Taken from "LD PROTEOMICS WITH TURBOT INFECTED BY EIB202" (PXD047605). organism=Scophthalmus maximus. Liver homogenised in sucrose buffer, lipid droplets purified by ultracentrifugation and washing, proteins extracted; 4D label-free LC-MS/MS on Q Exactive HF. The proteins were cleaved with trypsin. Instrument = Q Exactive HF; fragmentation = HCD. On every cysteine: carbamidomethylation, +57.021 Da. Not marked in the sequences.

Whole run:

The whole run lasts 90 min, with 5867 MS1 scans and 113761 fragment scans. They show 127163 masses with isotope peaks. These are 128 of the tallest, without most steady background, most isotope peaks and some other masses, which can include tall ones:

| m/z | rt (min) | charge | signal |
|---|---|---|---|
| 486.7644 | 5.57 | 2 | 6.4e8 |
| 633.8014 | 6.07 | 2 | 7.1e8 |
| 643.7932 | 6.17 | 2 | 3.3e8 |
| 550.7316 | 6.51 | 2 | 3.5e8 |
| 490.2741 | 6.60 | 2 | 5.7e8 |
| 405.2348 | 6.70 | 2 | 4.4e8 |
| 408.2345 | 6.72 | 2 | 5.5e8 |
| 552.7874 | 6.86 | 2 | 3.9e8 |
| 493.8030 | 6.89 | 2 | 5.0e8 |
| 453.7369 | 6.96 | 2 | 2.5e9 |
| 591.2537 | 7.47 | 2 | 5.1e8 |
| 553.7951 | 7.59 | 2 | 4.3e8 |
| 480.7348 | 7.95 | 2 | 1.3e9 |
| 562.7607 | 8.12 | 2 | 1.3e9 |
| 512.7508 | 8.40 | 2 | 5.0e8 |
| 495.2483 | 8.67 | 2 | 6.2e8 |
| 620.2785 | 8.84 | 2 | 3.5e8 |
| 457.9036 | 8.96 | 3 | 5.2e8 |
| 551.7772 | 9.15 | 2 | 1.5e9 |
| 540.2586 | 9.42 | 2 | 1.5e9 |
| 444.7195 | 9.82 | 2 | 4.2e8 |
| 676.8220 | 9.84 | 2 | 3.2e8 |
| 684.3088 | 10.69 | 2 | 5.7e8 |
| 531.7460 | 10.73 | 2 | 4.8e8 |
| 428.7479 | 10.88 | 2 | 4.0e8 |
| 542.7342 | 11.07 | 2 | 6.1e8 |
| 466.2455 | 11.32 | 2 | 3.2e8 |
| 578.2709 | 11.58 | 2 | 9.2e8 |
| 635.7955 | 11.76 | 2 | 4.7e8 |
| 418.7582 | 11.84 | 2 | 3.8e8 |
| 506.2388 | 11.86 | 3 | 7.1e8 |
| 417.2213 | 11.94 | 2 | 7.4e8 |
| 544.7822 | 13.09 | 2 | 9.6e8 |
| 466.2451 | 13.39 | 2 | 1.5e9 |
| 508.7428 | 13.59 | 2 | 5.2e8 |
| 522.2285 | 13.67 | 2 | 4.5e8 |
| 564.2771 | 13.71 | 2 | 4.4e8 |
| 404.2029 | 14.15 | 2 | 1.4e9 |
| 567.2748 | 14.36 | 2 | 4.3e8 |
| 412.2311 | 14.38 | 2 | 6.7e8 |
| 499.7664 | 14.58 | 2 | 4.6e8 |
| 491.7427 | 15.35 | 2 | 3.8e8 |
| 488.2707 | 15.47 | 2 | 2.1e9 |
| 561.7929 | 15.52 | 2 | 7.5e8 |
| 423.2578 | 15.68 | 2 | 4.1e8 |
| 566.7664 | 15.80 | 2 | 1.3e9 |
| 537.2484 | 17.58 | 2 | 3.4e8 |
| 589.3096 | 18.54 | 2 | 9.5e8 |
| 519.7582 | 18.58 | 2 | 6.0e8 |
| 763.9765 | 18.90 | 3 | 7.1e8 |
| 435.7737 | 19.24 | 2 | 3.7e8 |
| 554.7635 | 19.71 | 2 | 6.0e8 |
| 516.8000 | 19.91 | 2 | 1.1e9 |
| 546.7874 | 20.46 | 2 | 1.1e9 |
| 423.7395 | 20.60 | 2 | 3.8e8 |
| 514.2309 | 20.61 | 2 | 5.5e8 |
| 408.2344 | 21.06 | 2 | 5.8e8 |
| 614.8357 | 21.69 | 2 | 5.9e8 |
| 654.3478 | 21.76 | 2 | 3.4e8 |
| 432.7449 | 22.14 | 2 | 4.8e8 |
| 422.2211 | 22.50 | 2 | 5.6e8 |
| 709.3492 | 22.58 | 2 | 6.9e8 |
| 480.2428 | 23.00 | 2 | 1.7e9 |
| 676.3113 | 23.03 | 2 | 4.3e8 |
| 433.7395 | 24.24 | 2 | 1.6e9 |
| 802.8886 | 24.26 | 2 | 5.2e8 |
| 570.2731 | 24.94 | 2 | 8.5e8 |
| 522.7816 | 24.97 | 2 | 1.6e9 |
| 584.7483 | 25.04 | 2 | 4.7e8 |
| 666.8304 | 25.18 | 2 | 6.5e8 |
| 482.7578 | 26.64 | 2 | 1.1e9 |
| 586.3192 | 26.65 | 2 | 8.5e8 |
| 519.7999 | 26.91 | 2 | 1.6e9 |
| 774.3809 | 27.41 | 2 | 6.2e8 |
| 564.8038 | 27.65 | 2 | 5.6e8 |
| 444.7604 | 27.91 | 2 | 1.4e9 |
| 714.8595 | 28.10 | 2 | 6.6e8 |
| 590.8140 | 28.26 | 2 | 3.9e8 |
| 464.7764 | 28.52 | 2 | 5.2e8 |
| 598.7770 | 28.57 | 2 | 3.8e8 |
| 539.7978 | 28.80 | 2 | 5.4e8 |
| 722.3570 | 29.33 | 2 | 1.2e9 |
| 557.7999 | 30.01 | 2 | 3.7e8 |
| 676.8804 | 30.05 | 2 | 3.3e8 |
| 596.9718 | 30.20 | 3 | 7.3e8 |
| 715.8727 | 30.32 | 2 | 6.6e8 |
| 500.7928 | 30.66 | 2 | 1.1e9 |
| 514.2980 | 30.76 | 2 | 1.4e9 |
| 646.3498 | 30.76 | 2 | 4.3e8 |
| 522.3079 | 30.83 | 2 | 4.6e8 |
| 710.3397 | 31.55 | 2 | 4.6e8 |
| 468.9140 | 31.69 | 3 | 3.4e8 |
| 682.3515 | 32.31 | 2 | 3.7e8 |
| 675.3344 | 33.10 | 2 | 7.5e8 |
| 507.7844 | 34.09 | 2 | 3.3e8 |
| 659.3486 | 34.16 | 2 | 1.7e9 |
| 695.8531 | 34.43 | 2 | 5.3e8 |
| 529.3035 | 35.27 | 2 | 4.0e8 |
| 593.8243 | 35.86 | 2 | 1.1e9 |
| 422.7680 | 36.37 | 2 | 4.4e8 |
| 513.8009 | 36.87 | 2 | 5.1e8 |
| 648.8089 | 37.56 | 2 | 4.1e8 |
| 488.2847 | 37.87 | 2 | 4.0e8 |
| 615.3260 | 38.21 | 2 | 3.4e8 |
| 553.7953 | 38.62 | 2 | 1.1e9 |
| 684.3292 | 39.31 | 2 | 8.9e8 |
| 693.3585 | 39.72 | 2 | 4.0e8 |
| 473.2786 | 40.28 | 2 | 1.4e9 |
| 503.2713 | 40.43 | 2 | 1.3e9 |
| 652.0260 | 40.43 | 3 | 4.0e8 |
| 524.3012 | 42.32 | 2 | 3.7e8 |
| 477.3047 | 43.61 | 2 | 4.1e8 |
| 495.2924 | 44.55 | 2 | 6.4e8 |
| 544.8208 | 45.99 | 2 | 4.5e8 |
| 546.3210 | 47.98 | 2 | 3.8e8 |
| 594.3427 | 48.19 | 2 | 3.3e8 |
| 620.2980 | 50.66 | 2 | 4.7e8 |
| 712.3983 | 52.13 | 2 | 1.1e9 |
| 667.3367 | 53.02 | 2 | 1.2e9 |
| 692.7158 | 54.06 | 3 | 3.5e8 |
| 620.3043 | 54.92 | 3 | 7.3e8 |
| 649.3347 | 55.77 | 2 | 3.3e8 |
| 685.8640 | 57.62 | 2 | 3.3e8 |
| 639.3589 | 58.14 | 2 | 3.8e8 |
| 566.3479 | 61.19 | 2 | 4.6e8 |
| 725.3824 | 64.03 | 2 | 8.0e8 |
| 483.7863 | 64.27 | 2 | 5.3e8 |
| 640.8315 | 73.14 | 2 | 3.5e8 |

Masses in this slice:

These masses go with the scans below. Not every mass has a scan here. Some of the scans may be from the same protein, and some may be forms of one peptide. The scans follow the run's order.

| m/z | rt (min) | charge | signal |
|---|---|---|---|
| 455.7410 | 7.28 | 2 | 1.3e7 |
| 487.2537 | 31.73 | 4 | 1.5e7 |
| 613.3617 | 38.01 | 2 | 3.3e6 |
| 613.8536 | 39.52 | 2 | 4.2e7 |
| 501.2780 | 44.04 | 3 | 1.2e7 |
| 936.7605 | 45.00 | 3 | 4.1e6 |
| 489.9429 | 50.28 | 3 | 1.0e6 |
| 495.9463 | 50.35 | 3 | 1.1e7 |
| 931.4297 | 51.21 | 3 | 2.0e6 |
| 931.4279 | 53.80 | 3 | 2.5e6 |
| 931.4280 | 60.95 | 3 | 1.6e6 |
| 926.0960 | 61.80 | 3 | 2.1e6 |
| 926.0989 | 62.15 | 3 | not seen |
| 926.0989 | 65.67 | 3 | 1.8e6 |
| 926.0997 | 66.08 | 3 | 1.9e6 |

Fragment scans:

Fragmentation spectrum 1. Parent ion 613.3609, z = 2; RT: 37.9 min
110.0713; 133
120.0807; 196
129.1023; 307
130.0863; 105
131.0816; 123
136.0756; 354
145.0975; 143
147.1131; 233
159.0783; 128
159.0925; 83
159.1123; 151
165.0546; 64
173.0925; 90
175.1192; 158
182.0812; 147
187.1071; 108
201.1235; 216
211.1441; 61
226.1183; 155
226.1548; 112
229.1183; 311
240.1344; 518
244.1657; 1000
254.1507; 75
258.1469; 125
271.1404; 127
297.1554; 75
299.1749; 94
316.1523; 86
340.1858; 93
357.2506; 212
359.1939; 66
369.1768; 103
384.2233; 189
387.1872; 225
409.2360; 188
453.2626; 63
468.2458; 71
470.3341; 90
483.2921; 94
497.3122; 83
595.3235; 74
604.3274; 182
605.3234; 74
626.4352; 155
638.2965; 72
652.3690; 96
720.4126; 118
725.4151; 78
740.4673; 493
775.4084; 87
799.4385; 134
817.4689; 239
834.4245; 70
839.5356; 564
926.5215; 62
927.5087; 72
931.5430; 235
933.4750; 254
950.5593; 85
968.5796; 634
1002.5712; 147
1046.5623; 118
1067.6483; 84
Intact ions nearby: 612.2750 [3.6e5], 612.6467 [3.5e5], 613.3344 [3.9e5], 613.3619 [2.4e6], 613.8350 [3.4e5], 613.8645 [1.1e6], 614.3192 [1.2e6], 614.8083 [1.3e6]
Peptide matches:
* ASVEVNGVIIPK | 0.99
From: Cytochrome P450 3A (F2P81_011519, A0A6A4SS12)
Peak annotations:
| m/z | ion |
|---|---|
| 244.1657 | y2 |
| 968.5796 | y9 |
| 839.5356 | y8 |
| 240.1344 | b3-H2O |
| 740.4673 | y7 |
| 229.1183 | VE internal |
| 129.1023 | y1-H2O |
| 147.1131 | y1 |
| 387.1872 | b4 |
| 201.1235 | VE-CO internal |
| 357.2506 | y3 |
| 384.2233 | NGVI internal |
| 159.1123 | SV-CO internal |
| 159.0783 | b2 |
| 271.1404 | VNG internal |
| 258.1469 | b3 |
| 131.0816 | a2 |
| 226.1548 | y2-H2O |
| 187.1071 | SV internal |
| 130.0863 | y1-NH3 |
| 369.1768 | b4-H2O |
| 470.3341 | y4 |
| 316.1523 | SVE internal |
| 1067.6483 | y10 |
| 468.2458 | b5-H2O |
| 359.1939 | a4 |
| 211.1441 | IP internal |

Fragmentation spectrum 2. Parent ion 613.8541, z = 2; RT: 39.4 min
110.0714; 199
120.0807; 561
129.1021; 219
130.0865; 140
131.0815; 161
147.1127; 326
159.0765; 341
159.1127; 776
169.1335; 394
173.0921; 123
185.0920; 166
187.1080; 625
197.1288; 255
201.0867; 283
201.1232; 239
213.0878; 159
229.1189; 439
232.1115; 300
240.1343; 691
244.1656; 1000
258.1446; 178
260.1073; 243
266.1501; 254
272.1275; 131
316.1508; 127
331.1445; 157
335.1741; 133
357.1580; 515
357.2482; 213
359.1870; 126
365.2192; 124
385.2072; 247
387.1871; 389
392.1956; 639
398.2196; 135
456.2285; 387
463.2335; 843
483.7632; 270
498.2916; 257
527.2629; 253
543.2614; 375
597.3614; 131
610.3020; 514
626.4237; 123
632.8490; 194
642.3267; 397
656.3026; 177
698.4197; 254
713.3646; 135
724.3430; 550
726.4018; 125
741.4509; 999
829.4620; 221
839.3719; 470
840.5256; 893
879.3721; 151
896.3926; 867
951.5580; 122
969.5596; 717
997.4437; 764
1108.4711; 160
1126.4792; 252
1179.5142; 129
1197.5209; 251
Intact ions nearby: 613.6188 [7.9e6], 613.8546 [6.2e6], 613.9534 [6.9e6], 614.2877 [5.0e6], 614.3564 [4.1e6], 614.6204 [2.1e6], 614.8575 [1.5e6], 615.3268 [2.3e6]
Compared with scan 1, this peptide measures about 0.99 Da heavier. Recurring here: that scan's b2, b3, b4, y1, y2 and y3. Shifted by that mass: that scan's y7 to 741.4509, y8 to 840.5256, y9 to 969.5596.
Peptide matches:
* ASVEVN[+0.9840]GVIIPK | 0.99
From: Cytochrome P450 3A (F2P81_011519, A0A6A4SS12)
Peak annotations:
| m/z | ion |
|---|---|
| 244.1656 | y2 |
| 741.4509 | y7 |
| 840.5256 | y8 |
| 969.5596 | y9 |
| 240.1343 | b3-H2O |
| 387.1871 | b4 |
| 159.0765 | b2 |
| 147.1127 | y1 |
| 385.2072 | N[+0.9840]GVI internal |
| 129.1021 | y1-H2O |
| 357.2482 | y3 |
| 258.1446 | b3 |
| 131.0815 | a2 |
| 130.0865 | y1-NH3 |
| 316.1508 | SVE internal |
| 626.4237 | y6 |
| 951.5580 | y9-H2O |

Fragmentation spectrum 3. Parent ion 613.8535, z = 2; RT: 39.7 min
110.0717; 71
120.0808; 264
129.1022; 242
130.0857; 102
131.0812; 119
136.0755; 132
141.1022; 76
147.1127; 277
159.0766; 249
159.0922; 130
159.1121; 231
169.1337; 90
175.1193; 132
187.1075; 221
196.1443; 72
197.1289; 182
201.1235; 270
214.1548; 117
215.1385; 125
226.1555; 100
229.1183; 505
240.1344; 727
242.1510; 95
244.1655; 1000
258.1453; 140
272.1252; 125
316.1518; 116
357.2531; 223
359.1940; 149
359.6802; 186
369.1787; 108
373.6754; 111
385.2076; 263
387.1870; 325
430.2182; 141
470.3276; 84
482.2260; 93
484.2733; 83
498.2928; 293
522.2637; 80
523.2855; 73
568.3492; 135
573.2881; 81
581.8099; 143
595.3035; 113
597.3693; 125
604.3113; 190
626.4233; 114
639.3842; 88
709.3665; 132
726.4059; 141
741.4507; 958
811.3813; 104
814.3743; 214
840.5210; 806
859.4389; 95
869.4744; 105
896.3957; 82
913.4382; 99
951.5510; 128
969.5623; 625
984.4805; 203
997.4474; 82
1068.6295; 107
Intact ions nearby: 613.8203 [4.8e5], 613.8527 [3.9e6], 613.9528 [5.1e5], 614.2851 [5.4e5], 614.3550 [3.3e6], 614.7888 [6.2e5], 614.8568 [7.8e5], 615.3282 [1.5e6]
The same precursor as scan 2 and at about the same time. Recurring here: scan 2's b4, y1, y2, y3, y6, y7, y8 and y9.
Peptide matches:
* ASVEVN[+0.9840]GVIIPK | 0.99
From: Cytochrome P450 3A (F2P81_011519, A0A6A4SS12)
Peak annotations:
| m/z | ion |
|---|---|
| 244.1655 | y2 |
| 741.4507 | y7 |
| 840.5210 | y8 |
| 240.1344 | b3-H2O |
| 969.5623 | y9 |
| 229.1183 | VE internal |
| 387.1870 | b4 |
| 147.1127 | y1 |
| 201.1235 | VE-CO internal |
| 385.2076 | N[+0.9840]GVI internal |
| 159.0766 | b2 |
| 129.1022 | y1-H2O |
| 159.1121 | SV-CO internal |
| 357.2531 | y3 |
| 187.1075 | SV internal |
| 359.1940 | a4 |
| 258.1453 | b3 |
| 951.5510 | y9-H2O |
| 272.1252 | VN[+0.9840]G internal |
| 131.0812 | a2 |
| 316.1518 | SVE internal |
| 626.4233 | y6 |
| 369.1787 | b4-H2O |
| 1068.6295 | y10 |
| 130.0857 | y1-NH3 |
| 226.1555 | y2-H2O |

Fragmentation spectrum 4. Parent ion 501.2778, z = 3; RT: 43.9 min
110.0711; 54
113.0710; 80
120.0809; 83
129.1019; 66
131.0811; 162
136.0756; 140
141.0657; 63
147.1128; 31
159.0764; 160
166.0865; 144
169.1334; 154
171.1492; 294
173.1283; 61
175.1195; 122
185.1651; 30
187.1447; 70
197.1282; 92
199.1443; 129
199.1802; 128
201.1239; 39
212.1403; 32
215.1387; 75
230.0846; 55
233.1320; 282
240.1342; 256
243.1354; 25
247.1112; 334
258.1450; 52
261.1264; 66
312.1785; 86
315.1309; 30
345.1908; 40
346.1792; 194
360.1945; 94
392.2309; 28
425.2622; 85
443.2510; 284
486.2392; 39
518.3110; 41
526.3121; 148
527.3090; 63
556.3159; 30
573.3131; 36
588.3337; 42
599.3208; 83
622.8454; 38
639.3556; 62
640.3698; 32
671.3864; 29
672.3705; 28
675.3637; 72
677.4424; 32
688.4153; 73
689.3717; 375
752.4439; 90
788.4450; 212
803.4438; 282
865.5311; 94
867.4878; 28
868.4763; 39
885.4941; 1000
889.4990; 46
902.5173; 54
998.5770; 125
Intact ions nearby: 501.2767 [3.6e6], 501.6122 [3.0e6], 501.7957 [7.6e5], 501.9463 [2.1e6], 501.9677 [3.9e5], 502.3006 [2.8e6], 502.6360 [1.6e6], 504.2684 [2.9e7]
Peptide matches:
* GTVVM[+15.9949]IPVYTLHR | 0.99
From: Cytochrome P450 3A (F2P81_011519, A0A6A4SS12)
Peak annotations:
| m/z | ion |
|---|---|
| 885.4941 | y7 |
| 689.3717 | y5 |
| 247.1112 | VM[+15.9949] internal |
| 171.1492 | VV-CO internal |
| 443.2510 | y7(2+) |
| 233.1320 | M[+15.9949]I-CO internal |
| 240.1342 | b3-H2O |
| 788.4450 | y6 |
| 346.1792 | VVM[+15.9949] internal |
| 131.0811 | a2 |
| 159.0764 | b2 |
| 169.1334 | PV-CO internal |
| 526.3121 | y4 |
| 136.0756 | imm(Y) |
| 199.1443 | VV internal |
| 998.5770 | y8 |
| 175.1195 | y1 |
| 360.1945 | VM[+15.9949]I internal |
| 197.1282 | PV internal |
| 312.1785 | y2 |
| 425.2622 | y3 |
| 599.3208 | b6-H2O |
| 215.1387 | TL internal |
| 187.1447 | TL-CO internal |
| 261.1264 | M[+15.9949]I internal |
| 141.0657 | b2-H2O |
| 173.1283 | TV-CO internal |
| 110.0711 | imm(H) |
| 258.1450 | b3 |
| 345.1908 | y5(2+) |
| 201.1239 | TV internal |
| 868.4763 | y7-NH3 |
| 486.2392 | b5-H2O |
| 622.8454 | y10(2+) |
| 573.3131 | y9(2+) |
| 867.4878 | y7-H2O |

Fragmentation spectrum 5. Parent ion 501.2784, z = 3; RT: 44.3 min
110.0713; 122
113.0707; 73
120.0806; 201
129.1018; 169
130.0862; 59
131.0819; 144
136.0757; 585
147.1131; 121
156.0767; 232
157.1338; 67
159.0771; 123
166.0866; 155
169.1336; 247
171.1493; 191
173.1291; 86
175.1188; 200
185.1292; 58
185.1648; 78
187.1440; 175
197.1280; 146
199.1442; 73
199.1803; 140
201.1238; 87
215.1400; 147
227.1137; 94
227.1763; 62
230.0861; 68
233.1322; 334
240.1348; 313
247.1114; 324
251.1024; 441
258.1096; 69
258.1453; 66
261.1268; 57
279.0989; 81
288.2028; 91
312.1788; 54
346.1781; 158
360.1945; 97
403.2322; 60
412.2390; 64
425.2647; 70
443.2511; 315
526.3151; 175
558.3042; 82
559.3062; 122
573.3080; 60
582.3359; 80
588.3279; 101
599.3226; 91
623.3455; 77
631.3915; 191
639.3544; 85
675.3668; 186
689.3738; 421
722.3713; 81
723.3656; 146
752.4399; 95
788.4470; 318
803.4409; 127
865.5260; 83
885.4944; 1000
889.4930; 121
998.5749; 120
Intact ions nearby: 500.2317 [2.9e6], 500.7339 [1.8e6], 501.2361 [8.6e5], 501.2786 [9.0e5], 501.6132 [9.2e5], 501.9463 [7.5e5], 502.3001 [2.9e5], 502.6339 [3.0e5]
Same precursor as scan 4 and at about the same time. Recurring here: scan 4's y3, y4, y5, y6, y7, y7(2+), y8 and y9(2+).
Peptide matches:
* GTVVM[+15.9949]IPVYTLHR | 0.99
From: Cytochrome P450 3A (F2P81_011519, A0A6A4SS12)
Peak annotations:
| m/z | ion |
|---|---|
| 885.4944 | y7 |
| 136.0757 | imm(Y) |
| 689.3738 | y5 |
| 233.1322 | M[+15.9949]I-CO internal |
| 247.1114 | VM[+15.9949] internal |
| 788.4470 | y6 |
| 443.2511 | y7(2+) |
| 240.1348 | b3-H2O |
| 169.1336 | PV-CO internal |
| 175.1188 | y1 |
| 171.1493 | VV-CO internal |
| 526.3151 | y4 |
| 187.1440 | TL-CO internal |
| 346.1781 | VVM[+15.9949] internal |
| 215.1400 | TL internal |
| 197.1280 | PV internal |
| 131.0819 | a2 |
| 159.0771 | b2 |
| 110.0713 | imm(H) |
| 998.5749 | y8 |
| 360.1945 | VM[+15.9949]I internal |
| 599.3226 | b6-H2O |
| 201.1238 | TV internal |
| 173.1291 | TV-CO internal |
| 199.1442 | VV internal |
| 425.2647 | y3 |
| 258.1453 | b3 |
| 573.3080 | y9(2+) |
| 261.1268 | M[+15.9949]I internal |
| 312.1788 | y2 |

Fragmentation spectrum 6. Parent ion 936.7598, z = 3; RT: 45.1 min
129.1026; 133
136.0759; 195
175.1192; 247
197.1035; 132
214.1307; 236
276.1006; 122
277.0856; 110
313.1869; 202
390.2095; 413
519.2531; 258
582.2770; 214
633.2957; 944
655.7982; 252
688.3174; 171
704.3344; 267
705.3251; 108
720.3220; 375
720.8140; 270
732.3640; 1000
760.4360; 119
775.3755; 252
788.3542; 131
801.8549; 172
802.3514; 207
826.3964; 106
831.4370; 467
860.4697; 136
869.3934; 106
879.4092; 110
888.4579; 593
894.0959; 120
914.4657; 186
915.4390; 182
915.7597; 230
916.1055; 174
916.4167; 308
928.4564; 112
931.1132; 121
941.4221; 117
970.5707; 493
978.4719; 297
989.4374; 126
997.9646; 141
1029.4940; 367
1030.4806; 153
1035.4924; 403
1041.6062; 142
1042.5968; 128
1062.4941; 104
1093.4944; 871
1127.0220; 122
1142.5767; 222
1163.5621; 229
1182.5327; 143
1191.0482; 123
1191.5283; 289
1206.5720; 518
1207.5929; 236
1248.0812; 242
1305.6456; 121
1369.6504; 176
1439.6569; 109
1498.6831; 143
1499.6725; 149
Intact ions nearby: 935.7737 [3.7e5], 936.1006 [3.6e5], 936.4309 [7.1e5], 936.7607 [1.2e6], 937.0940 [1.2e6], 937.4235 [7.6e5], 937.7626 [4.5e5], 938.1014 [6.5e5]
Peptide matches:
* GRPTYEALM[+31.9898]QMEYLDM[+15.9949]VVNESQR | 0.55
* GRPTYEALMQM[+31.9898]EYLDM[+15.9949]VVNESQR | 0.30
Too few site-determining ions to place the modification firmly.
From: Cytochrome P450 3A (F2P81_011519, A0A6A4SS12)
Peak annotations (best match):
| m/z | ion |
|---|---|
| 732.3640 | y6 |
| 633.2957 | y5 |
| 1093.4944 | y9 |
| 888.4579 | b8 |
| 1206.5720 | y10 |
| 831.4370 | y7 |
| 390.2095 | y3 |
| 720.3220 | b12(2+) |
| 1029.4940 | y9-CH4SO |
| 978.4719 | y8 |
| 704.3344 | b6 |
| 519.2531 | y4 |
| 775.3755 | b7 |
| 655.7982 | b11(2+) |
| 175.1192 | y1 |
| 214.1307 | b2 |
| 1142.5767 | y10-CH4SO |
| 802.3514 | b13(2+)+i |
| 313.1869 | VVN internal |
| 136.0759 | imm(Y) |
| 914.4657 | y8-CH4SO |
| 1369.6504 | y11 |
| 801.8549 | b13(2+) |
| 1498.6831 | y12 |
| 860.4697 | a8 |
| 197.1035 | b2-NH3 |
| 989.4374 | b16(2+) |
| 1305.6456 | y11-CH4SO |
| 879.4092 | y14(2+) |

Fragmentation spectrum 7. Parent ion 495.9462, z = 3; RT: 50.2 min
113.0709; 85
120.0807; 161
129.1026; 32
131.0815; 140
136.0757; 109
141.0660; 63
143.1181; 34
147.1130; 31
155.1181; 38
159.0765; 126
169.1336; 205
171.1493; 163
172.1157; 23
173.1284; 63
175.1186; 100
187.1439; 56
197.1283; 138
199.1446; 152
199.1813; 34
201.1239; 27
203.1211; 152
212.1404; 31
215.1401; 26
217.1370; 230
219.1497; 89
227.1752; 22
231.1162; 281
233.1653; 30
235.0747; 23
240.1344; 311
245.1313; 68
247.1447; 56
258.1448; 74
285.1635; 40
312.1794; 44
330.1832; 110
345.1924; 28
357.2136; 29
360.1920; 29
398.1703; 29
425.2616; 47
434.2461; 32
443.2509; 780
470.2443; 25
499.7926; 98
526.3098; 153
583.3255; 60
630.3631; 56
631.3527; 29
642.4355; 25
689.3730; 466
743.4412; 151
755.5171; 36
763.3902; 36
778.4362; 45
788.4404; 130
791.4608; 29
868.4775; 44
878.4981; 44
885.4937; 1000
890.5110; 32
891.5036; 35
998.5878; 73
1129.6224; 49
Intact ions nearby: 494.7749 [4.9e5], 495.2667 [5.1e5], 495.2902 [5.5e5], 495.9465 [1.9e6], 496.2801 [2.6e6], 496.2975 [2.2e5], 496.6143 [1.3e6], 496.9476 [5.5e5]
Compared with scan 4, the neutral mass is about 15.99 Da lighter. Shared peaks include scan 4's y3, y4, y5, y5(2+), y6, y7, y7(2+) and y8.
Peptide matches:
* GTVVMIPVYTLHR | 0.99
From: Cytochrome P450 3A (F2P81_011519, A0A6A4SS12)
Peak annotations:
| m/z | ion |
|---|---|
| 885.4937 | y7 |
| 443.2509 | y7(2+) |
| 689.3730 | y5 |
| 240.1344 | b3-H2O |
| 231.1162 | VM internal |
| 217.1370 | MI-CO internal |
| 169.1336 | PV-CO internal |
| 171.1493 | VV-CO internal |
| 526.3098 | y4 |
| 203.1211 | VM-CO internal |
| 199.1446 | VV internal |
| 131.0815 | a2 |
| 197.1283 | PV internal |
| 788.4404 | y6 |
| 159.0765 | b2 |
| 330.1832 | VVM internal |
| 136.0757 | imm(Y) |
| 175.1186 | y1 |
| 499.7926 | y8(2+) |
| 258.1448 | b3 |
| 998.5878 | y8 |
| 245.1313 | MI internal |
| 173.1284 | TV-CO internal |
| 141.0660 | b2-H2O |
| 583.3255 | b6-H2O |
| 187.1439 | TL-CO internal |
| 1129.6224 | y9 |
| 425.2616 | y3 |
| 312.1794 | y2 |
| 434.2461 | y7-H2O(2+) |
| 357.2136 | b4 |
| 360.1920 | PVY internal |
| 345.1924 | y5(2+) |
| 201.1239 | TV internal |
| 215.1401 | TL internal |
| 470.2443 | b5-H2O |

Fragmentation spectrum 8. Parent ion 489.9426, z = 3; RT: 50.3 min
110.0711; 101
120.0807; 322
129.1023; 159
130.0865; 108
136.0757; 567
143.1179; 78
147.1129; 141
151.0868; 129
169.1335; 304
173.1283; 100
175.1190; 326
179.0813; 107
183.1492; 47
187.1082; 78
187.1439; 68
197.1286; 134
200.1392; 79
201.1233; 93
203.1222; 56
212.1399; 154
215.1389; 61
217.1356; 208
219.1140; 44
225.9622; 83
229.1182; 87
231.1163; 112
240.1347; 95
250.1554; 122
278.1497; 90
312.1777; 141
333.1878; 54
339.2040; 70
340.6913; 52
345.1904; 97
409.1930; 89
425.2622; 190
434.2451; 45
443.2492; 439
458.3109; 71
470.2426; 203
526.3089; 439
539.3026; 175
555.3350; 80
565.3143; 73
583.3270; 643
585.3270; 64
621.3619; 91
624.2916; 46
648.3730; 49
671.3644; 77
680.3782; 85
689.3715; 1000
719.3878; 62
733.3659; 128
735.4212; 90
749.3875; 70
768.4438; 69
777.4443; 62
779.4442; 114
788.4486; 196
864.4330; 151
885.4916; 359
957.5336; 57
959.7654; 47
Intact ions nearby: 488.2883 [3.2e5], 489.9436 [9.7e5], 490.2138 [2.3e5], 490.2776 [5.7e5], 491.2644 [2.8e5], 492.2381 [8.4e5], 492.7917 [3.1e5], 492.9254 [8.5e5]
Against scan 7, this peptide measures about 18.01 Da lighter. Shared peaks include scan 7's y2, y3, y4, y5, y5(2+), y6, y7 and y7(2+). Moved by the same mass: scan 7's b3 to 240.1347, b4 to 339.2040.
Peptide matches:
* GT[-18.0106]VVMIPVYTLHR | 0.85
* anything else | 0.15
From: Cytochrome P450 3A (F2P81_011519, A0A6A4SS12)
Peak annotations:
| m/z | ion |
|---|---|
| 689.3715 | y5 |
| 583.3270 | b6 |
| 136.0757 | imm(Y) |
| 443.2492 | y7(2+) |
| 526.3089 | y4 |
| 885.4916 | y7 |
| 175.1190 | y1 |
| 169.1335 | PV-CO internal |
| 470.2426 | b5 |
| 788.4486 | y6 |
| 425.2622 | y3 |
| 212.1399 | a3 |
| 312.1777 | y2 |
| 197.1286 | PV internal |
| 779.4442 | b8 |
| 231.1163 | VM internal |
| 110.0711 | imm(H) |
| 345.1904 | y5(2+) |
| 240.1347 | b3 |
| 680.3782 | b7 |
| 555.3350 | a6 |
| 671.3644 | y5-H2O |
| 565.3143 | y9(2+) |
| 339.2040 | b4 |
| 187.1439 | TL-CO internal |
| 215.1389 | TL internal |
| 203.1222 | VM-CO internal |
| 434.2451 | y7-H2O(2+) |

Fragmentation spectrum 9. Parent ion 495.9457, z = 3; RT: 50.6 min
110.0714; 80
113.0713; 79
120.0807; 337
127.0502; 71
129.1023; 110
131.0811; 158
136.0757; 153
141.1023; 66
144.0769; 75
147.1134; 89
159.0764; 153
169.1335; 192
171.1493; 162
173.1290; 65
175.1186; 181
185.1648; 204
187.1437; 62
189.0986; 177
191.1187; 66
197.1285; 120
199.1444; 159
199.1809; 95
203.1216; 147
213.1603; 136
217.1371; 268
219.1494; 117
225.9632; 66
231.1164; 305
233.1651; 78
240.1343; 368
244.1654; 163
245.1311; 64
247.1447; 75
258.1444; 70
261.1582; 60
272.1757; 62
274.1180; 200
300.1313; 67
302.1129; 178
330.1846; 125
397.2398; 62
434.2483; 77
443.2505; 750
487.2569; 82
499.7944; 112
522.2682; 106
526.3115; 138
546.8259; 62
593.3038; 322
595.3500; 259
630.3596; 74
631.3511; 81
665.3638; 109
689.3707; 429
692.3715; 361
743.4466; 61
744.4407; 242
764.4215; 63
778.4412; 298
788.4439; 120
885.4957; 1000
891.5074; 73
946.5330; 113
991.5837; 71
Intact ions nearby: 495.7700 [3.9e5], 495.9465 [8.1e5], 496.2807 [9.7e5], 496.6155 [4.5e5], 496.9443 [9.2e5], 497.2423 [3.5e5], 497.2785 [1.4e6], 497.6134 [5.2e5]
Same precursor as scan 7 and at about the same time. Shared peaks include that scan's b3, y1, y4, y5, y6, y7, y7(2+) and y8(2+).
Peptide matches:
* GTVVMIPVYTLHR | 0.99
From: Cytochrome P450 3A (F2P81_011519, A0A6A4SS12)
Peak annotations:
| m/z | ion |
|---|---|
| 885.4957 | y7 |
| 443.2505 | y7(2+) |
| 689.3707 | y5 |
| 240.1343 | b3-H2O |
| 175.1186 | y1 |
| 131.0811 | a2 |
| 136.0757 | imm(Y) |
| 159.0764 | b2 |
| 526.3115 | y4 |
| 330.1846 | VVM internal |
| 788.4439 | y6 |
| 499.7944 | y8(2+) |
| 110.0714 | imm(H) |
| 434.2483 | y7-H2O(2+) |
| 258.1444 | b3 |

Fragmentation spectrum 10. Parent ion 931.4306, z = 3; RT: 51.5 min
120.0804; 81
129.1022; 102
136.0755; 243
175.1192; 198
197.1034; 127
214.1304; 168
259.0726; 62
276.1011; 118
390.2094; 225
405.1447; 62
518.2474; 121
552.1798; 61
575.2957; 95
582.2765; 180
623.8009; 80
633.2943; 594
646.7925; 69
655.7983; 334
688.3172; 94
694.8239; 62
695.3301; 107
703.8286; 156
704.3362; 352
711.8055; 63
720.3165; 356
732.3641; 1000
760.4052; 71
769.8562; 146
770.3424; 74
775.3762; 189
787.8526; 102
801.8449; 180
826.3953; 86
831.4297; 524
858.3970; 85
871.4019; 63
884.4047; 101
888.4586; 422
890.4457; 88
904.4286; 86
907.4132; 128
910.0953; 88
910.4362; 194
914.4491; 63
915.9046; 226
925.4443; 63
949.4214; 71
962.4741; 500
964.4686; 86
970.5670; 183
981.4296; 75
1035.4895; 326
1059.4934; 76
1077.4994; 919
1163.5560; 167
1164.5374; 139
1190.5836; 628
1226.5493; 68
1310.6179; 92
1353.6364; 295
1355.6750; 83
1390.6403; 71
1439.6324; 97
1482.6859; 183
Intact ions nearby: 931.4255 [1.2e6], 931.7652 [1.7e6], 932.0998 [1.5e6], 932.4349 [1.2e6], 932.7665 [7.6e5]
Peptide matches:
* GRPTYEALM[+15.9949]QM[+15.9949]EYLDMVVNESQR | 0.99
From: Cytochrome P450 3A (F2P81_011519, A0A6A4SS12)
Peak annotations:
| m/z | ion |
|---|---|
| 732.3641 | y6 |
| 1077.4994 | y9 |
| 1190.5836 | y10 |
| 633.2943 | y5 |
| 831.4297 | y7 |
| 962.4741 | y8 |
| 888.4586 | b8 |
| 720.3165 | b12(2+) |
| 704.3362 | b6 |
| 655.7983 | b11(2+) |
| 1035.4895 | b9 |
| 1353.6364 | y11 |
| 136.0755 | imm(Y) |
| 915.9046 | b15(2+) |
| 390.2094 | y3 |
| 175.1192 | y1 |
| 910.4362 | precursor-CH4SO(3+)+i |
| 775.3762 | b7 |
| 1482.6859 | y12 |
| 801.8449 | b13(2+) |
| 582.2765 | b10(2+) |
| 214.1304 | b2 |
| 1163.5560 | b10 |
| 197.1034 | b2-NH3 |
| 518.2474 | b9(2+) |
| 276.1011 | M[+15.9949]Q internal |
| 1439.6324 | b12 |
| 575.2957 | b5 |
| 910.0953 | precursor-CH4SO(3+) |
| 858.3970 | b14(2+) |
| 1059.4934 | y9-H2O |
| 981.4296 | b16(2+) |
| 646.7925 | b11-H2O(2+) |
| 711.8055 | b12-NH3(2+) |
| 405.1447 | QM[+15.9949]E internal |
| 552.1798 | M[+15.9949]QM[+15.9949]E internal |

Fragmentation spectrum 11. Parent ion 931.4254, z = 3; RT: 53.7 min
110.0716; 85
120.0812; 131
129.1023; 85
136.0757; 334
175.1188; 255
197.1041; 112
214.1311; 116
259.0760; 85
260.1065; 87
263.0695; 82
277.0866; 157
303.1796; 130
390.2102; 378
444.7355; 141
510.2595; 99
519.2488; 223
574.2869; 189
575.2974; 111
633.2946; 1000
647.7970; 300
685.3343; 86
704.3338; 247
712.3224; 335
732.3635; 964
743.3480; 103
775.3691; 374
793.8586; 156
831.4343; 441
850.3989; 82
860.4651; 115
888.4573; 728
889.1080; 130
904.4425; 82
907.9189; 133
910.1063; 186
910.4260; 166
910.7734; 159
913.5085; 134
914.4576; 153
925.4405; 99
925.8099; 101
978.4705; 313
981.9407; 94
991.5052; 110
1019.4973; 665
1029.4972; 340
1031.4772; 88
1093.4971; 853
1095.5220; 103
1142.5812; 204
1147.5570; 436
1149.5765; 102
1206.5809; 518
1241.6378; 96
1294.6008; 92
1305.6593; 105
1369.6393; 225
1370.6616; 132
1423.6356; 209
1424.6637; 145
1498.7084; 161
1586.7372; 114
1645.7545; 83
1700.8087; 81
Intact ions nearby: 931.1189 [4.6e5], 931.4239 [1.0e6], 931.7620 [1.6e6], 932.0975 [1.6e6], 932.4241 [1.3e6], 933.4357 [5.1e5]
Same precursor as scan 10, but 2 min later. A modification may sit on another residue here, which would move the fragments between the two sites. Recurring here: that scan's b6, b7, b8, y1, y3, y5, y6 and y7.
Peptide matches:
* GRPTYEALMQM[+15.9949]EYLDM[+15.9949]VVNESQR | 0.99
From: Cytochrome P450 3A (F2P81_011519, A0A6A4SS12)
Peak annotations:
| m/z | ion |
|---|---|
| 633.2946 | y5 |
| 732.3635 | y6 |
| 1093.4971 | y9 |
| 888.4573 | b8 |
| 1019.4973 | b9 |
| 1206.5809 | y10 |
| 831.4343 | y7 |
| 1147.5570 | b10 |
| 390.2102 | y3 |
| 775.3691 | b7 |
| 1029.4972 | y9-CH4SO |
| 712.3224 | b12(2+) |
| 136.0757 | imm(Y) |
| 978.4705 | y8 |
| 647.7970 | b11(2+) |
| 175.1188 | y1 |
| 704.3338 | b6 |
| 1369.6393 | y11 |
| 519.2488 | y4 |
| 1423.6356 | b12 |
| 1142.5812 | y10-CH4SO |
| 574.2869 | b10(2+) |
| 1498.7084 | y12 |
| 277.0866 | M[+15.9949]E internal |
| 793.8586 | b13(2+) |
| 444.7355 | b8(2+) |
| 907.9189 | b15(2+) |
| 303.1796 | y2 |
| 214.1311 | b2 |
| 860.4651 | a8 |
| 197.1041 | b2-NH3 |
| 575.2974 | b5 |
| 991.5052 | a9 |
| 925.4405 | precursor-H2O(3+) |
| 510.2595 | b9(2+) |
| 1294.6008 | b11 |
| 260.1065 | MQ internal |
| 685.3343 | y11(2+) |
| 259.0760 | M[+15.9949]E-H2O internal |
| 263.0695 | DM[+15.9949] internal |
| 850.3989 | b14(2+) |

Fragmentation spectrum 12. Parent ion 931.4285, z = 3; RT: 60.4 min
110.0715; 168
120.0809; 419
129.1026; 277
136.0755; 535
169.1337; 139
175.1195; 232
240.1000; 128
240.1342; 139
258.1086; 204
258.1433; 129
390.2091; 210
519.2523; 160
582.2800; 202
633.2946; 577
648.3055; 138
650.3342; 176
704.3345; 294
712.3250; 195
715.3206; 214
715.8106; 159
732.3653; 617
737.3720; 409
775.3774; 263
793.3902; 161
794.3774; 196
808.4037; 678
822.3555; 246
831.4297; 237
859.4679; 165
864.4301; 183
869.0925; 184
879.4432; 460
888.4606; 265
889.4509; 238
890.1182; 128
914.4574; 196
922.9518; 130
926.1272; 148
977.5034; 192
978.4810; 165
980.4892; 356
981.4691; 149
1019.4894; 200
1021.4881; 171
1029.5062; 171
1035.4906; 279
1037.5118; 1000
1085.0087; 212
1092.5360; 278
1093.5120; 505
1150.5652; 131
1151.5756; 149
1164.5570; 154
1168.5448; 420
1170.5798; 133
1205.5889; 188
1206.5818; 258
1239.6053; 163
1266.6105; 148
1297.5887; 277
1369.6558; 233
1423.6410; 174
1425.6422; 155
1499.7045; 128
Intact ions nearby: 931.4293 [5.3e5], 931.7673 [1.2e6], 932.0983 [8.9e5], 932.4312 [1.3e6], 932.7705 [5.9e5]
Same precursor as scan 10, but 9 min later. A modification may sit on another residue here, which would move the fragments between the two sites. Shared peaks include that scan's b8, b9, b10(2+), y1, y3, y5, y6 and y7.
Peptide matches:
* GRPTYEALM[+15.9949]QMEYLDM[+15.9949]VVNESQR | 0.95
From: Cytochrome P450 3A (F2P81_011519, A0A6A4SS12)
Peak annotations:
| m/z | ion |
|---|---|
| 732.3653 | y6 |
| 633.2946 | y5 |
| 136.0755 | imm(Y) |
| 1093.5120 | y9 |
| 704.3345 | b6 |
| 1035.4906 | b9 |
| 888.4606 | b8 |
| 775.3774 | b7 |
| 1206.5818 | y10 |
| 831.4297 | y7 |
| 1369.6558 | y11 |
| 175.1195 | y1 |
| 390.2091 | y3 |
| 582.2800 | b10(2+) |
| 712.3250 | b12(2+) |
| 1423.6410 | b12 |
| 978.4810 | y8 |
| 519.2523 | y4 |

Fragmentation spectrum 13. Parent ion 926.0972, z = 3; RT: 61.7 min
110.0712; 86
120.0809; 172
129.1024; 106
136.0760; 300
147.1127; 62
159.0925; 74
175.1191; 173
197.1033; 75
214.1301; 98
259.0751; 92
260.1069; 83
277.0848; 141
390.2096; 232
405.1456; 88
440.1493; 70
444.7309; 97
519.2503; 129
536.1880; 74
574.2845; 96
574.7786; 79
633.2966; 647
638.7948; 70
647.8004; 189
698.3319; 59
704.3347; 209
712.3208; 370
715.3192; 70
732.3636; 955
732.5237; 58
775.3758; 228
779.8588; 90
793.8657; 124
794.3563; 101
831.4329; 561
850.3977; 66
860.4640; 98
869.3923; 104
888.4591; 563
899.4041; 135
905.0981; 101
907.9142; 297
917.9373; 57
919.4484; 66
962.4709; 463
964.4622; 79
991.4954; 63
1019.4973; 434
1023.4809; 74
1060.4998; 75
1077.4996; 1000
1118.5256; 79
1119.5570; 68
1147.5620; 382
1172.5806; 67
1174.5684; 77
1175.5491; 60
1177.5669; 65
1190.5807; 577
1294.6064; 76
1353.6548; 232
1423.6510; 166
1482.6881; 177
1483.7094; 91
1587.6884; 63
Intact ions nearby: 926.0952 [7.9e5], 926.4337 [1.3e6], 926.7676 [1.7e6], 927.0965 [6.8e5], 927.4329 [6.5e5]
Against scan 11, the neutral mass is about 15.98 Da lighter. The peaks in common include scan 11's b14(2+), b15(2+), y1, y3, y4, y5, y6 and y7. Shifted by that mass: scan 11's y8 to 962.4709, y9 to 1077.4996, y10 to 1190.5807, y11 to 1353.6548.
Peptide matches:
* GRPTYEALMQM[+15.9949]EYLDMVVNESQR | 0.99
From: Cytochrome P450 3A (F2P81_011519, A0A6A4SS12)
Peak annotations:
| m/z | ion |
|---|---|
| 1077.4996 | y9 |
| 732.3636 | y6 |
| 633.2966 | y5 |
| 1190.5807 | y10 |
| 888.4591 | b8 |
| 831.4329 | y7 |
| 962.4709 | y8 |
| 1019.4973 | b9 |
| 1147.5620 | b10 |
| 712.3208 | b12(2+) |
| 136.0760 | imm(Y) |
| 907.9142 | b15(2+) |
| 390.2096 | y3 |
| 1353.6548 | y11 |
| 775.3758 | b7 |
| 704.3347 | b6 |
| 647.8004 | b11(2+) |
| 1482.6881 | y12 |
| 175.1191 | y1 |
| 1423.6510 | b12 |
| 277.0848 | M[+15.9949]E internal |
| 899.4041 | b15-NH3(2+) |
| 519.2503 | y4 |
| 793.8657 | b13(2+) |
| 214.1301 | b2 |
| 860.4640 | a8 |
| 444.7309 | b8(2+) |
| 574.2845 | b10(2+) |
| 259.0751 | M[+15.9949]E-H2O internal |
| 405.1456 | QM[+15.9949]E internal |
| 260.1069 | MQ internal |
| 1294.6064 | b11 |
| 197.1033 | b2-NH3 |
| 536.1880 | MQM[+15.9949]E internal |
| 440.1493 | M[+15.9949]EY internal |
| 638.7948 | b11-H2O(2+) |
| 1119.5570 | a10 |
| 1172.5806 | y10-H2O |
| 850.3977 | b14(2+) |

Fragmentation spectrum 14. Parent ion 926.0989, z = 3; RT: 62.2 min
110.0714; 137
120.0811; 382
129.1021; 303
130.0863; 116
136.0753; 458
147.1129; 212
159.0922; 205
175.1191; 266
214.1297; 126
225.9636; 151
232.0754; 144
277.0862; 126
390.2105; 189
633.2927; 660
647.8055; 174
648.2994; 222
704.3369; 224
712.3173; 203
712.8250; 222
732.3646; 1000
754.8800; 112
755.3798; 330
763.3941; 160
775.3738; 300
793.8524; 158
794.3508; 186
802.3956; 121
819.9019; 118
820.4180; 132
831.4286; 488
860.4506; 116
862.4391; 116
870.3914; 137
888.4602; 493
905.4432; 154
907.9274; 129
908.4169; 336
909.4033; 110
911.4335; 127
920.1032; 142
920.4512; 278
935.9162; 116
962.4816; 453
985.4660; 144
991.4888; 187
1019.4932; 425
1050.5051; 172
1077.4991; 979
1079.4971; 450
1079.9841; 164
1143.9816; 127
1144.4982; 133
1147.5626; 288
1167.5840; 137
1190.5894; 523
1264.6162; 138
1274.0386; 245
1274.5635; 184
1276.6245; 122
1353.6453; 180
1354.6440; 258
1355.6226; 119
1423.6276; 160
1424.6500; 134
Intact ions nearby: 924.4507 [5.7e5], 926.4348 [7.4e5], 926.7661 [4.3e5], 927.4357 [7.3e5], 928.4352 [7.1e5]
The same precursor as scan 13 and at about the same time. The peaks in common include scan 13's y3, y5, y6, y7, y8, y9, y10 and y11.
Peptide matches:
* GRPTYEALMQM[+15.9949]EYLDMVVNESQR | 0.99
From: Cytochrome P450 3A (F2P81_011519, A0A6A4SS12)
Peak annotations:
| m/z | ion |
|---|---|
| 732.3646 | y6 |
| 1077.4991 | y9 |
| 633.2927 | y5 |
| 1190.5894 | y10 |
| 888.4602 | b8 |
| 831.4286 | y7 |
| 136.0753 | imm(Y) |
| 962.4816 | y8 |
| 1019.4932 | b9 |
| 775.3738 | b7 |
| 1147.5626 | b10 |
| 175.1191 | y1 |
| 1354.6440 | y11+i |
| 704.3369 | b6 |
| 712.8250 | b12(2+)+i |
| 712.3173 | b12(2+) |
| 390.2105 | y3 |
| 794.3508 | b13(2+)+i |
| 1353.6453 | y11 |
| 647.8055 | b11(2+) |
| 1423.6276 | b12 |
| 793.8524 | b13(2+) |
| 920.1032 | precursor-H2O(3+) |
| 870.3914 | y14-H2O(2+) |
| 214.1297 | b2 |
| 277.0862 | M[+15.9949]E internal |
| 935.9162 | y15-H2O(2+) |

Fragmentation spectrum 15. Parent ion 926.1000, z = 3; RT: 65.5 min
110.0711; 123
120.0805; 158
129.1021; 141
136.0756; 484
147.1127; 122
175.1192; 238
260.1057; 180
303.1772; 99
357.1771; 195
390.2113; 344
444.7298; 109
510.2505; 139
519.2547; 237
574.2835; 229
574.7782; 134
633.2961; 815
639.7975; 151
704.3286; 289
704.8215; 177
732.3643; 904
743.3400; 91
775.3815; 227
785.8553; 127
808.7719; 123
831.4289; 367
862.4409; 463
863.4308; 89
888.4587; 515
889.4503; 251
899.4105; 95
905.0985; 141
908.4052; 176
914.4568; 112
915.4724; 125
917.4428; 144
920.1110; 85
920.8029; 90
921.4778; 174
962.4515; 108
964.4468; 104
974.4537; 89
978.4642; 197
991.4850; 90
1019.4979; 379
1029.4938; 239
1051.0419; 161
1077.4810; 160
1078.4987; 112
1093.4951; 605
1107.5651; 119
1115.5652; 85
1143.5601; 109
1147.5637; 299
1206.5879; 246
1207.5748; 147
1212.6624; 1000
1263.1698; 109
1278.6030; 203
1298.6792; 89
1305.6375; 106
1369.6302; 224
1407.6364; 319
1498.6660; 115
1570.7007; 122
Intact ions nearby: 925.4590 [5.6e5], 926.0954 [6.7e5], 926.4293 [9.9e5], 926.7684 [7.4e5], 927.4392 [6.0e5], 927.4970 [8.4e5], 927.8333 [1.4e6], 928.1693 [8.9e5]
Same precursor as scan 14, but 3 min later. A modification may sit on another residue here, which would move the fragments between the two sites. Shared peaks include that scan's b8, b9, b10, y1, y3, y5, y6 and y7.
Peptide matches:
* GRPTYEALMQMEYLDM[+15.9949]VVNESQR | 0.99
From: Cytochrome P450 3A (F2P81_011519, A0A6A4SS12)
Peak annotations:
| m/z | ion |
|---|---|
| 732.3643 | y6 |
| 633.2961 | y5 |
| 1093.4951 | y9 |
| 888.4587 | b8 |
| 136.0756 | imm(Y) |
| 1019.4979 | b9 |
| 831.4289 | y7 |
| 390.2113 | y3 |
| 1407.6364 | b12 |
| 1147.5637 | b10 |
| 704.3286 | b6 |
| 1206.5879 | y10 |
| 1029.4938 | y9-CH4SO |
| 175.1192 | y1 |
| 519.2547 | y4 |
| 574.2835 | b10(2+) |
| 775.3815 | b7 |
| 1369.6302 | y11 |
| 1278.6030 | b11 |
| 978.4642 | y8 |
| 260.1057 | MQ internal |
| 639.7975 | b11(2+) |
| 510.2505 | b9(2+) |
| 785.8553 | b13(2+) |
| 1570.7007 | b13 |
| 1498.6660 | y12 |
| 444.7298 | b8(2+) |
| 1305.6375 | y11-CH4SO |
| 303.1772 | y2 |
| 920.1110 | precursor-H2O(3+) |

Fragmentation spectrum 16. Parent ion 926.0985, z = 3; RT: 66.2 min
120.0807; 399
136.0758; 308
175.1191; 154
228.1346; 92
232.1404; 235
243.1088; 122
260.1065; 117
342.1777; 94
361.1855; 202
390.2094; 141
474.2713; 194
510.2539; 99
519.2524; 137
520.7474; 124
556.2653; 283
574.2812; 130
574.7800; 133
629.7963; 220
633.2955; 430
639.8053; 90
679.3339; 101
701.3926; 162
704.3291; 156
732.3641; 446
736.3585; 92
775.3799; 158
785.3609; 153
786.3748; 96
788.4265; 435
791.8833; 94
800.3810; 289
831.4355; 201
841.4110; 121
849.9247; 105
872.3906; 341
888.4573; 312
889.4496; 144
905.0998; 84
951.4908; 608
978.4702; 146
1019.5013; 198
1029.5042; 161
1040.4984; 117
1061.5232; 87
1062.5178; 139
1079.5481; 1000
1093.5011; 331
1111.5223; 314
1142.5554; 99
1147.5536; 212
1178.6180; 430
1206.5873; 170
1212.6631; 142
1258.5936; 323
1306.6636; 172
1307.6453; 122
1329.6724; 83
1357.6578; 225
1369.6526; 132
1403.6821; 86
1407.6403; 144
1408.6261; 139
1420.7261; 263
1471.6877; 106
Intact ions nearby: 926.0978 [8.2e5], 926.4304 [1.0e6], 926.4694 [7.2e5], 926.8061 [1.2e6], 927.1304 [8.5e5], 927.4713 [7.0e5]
Same precursor as scan 14, but 4 min later. A modification may sit on another residue here, which would move the fragments between the two sites. The peaks in common include scan 14's b8, b9, b10, y1, y3, y5, y6 and y7.
Peptide matches:
* GRPTYEALMQMEYLDM[+15.9949]VVNESQR | 0.99
From: Cytochrome P450 3A (F2P81_011519, A0A6A4SS12)
Peak annotations:
| m/z | ion |
|---|---|
| 732.3641 | y6 |
| 633.2955 | y5 |
| 1093.5011 | y9 |
| 888.4573 | b8 |
| 136.0758 | imm(Y) |
| 1147.5536 | b10 |
| 831.4355 | y7 |
| 1019.5013 | b9 |
| 1206.5873 | y10 |
| 775.3799 | b7 |
| 704.3291 | b6 |
| 175.1191 | y1 |
| 978.4702 | y8 |
| 1407.6403 | b12 |
| 390.2094 | y3 |
| 519.2524 | y4 |
| 574.7800 | b10(2+)+i |
| 1369.6526 | y11 |
| 574.2812 | b10(2+) |
| 510.2539 | b9(2+) |
| 639.8053 | b11(2+) |

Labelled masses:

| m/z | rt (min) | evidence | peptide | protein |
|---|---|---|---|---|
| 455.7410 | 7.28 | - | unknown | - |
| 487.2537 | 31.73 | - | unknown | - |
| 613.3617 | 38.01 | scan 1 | ASVEVNGVIIPK | Cytochrome P450 3A (A0A6A4SS12) |
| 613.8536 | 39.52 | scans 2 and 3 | ASVEVN[+0.9840]GVIIPK | Cytochrome P450 3A (A0A6A4SS12) |
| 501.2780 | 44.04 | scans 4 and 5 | GTVVM[+15.9949]IPVYTLHR | Cytochrome P450 3A (A0A6A4SS12) |
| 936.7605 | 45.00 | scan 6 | GRPTYEALM[+31.9898]QMEYLDM[+15.9949]VVNESQR (site uncertain) | Cytochrome P450 3A (A0A6A4SS12) |
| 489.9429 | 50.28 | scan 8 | GT[-18.0106]VVMIPVYTLHR | Cytochrome P450 3A (A0A6A4SS12) |
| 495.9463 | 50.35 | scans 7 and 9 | GTVVMIPVYTLHR | Cytochrome P450 3A (A0A6A4SS12) |
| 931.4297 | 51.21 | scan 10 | GRPTYEALM[+15.9949]QM[+15.9949]EYLDMVVNESQR | Cytochrome P450 3A (A0A6A4SS12) |
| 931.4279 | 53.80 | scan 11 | GRPTYEALMQM[+15.9949]EYLDM[+15.9949]VVNESQR | Cytochrome P450 3A (A0A6A4SS12) |
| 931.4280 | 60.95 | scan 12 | GRPTYEALM[+15.9949]QMEYLDM[+15.9949]VVNESQR | Cytochrome P450 3A (A0A6A4SS12) |
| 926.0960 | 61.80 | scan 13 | GRPTYEALMQM[+15.9949]EYLDMVVNESQR | Cytochrome P450 3A (A0A6A4SS12) |
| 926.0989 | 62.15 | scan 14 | GRPTYEALMQM[+15.9949]EYLDMVVNESQR | Cytochrome P450 3A (A0A6A4SS12) |
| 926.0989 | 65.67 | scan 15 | GRPTYEALMQMEYLDM[+15.9949]VVNESQR | Cytochrome P450 3A (A0A6A4SS12) |
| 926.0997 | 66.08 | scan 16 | GRPTYEALMQMEYLDM[+15.9949]VVNESQR | Cytochrome P450 3A (A0A6A4SS12) |

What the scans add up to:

- Scans 1, 2, 3, 4, 5, 6, 7, 8, 9, 10, 11, 12, 13, 14, 15 and 16: 3 peptides of Cytochrome P450 3A (F2P81_011519, A0A6A4SS12). These scans cover residues 367-389 and 403-427 of its 529 residues.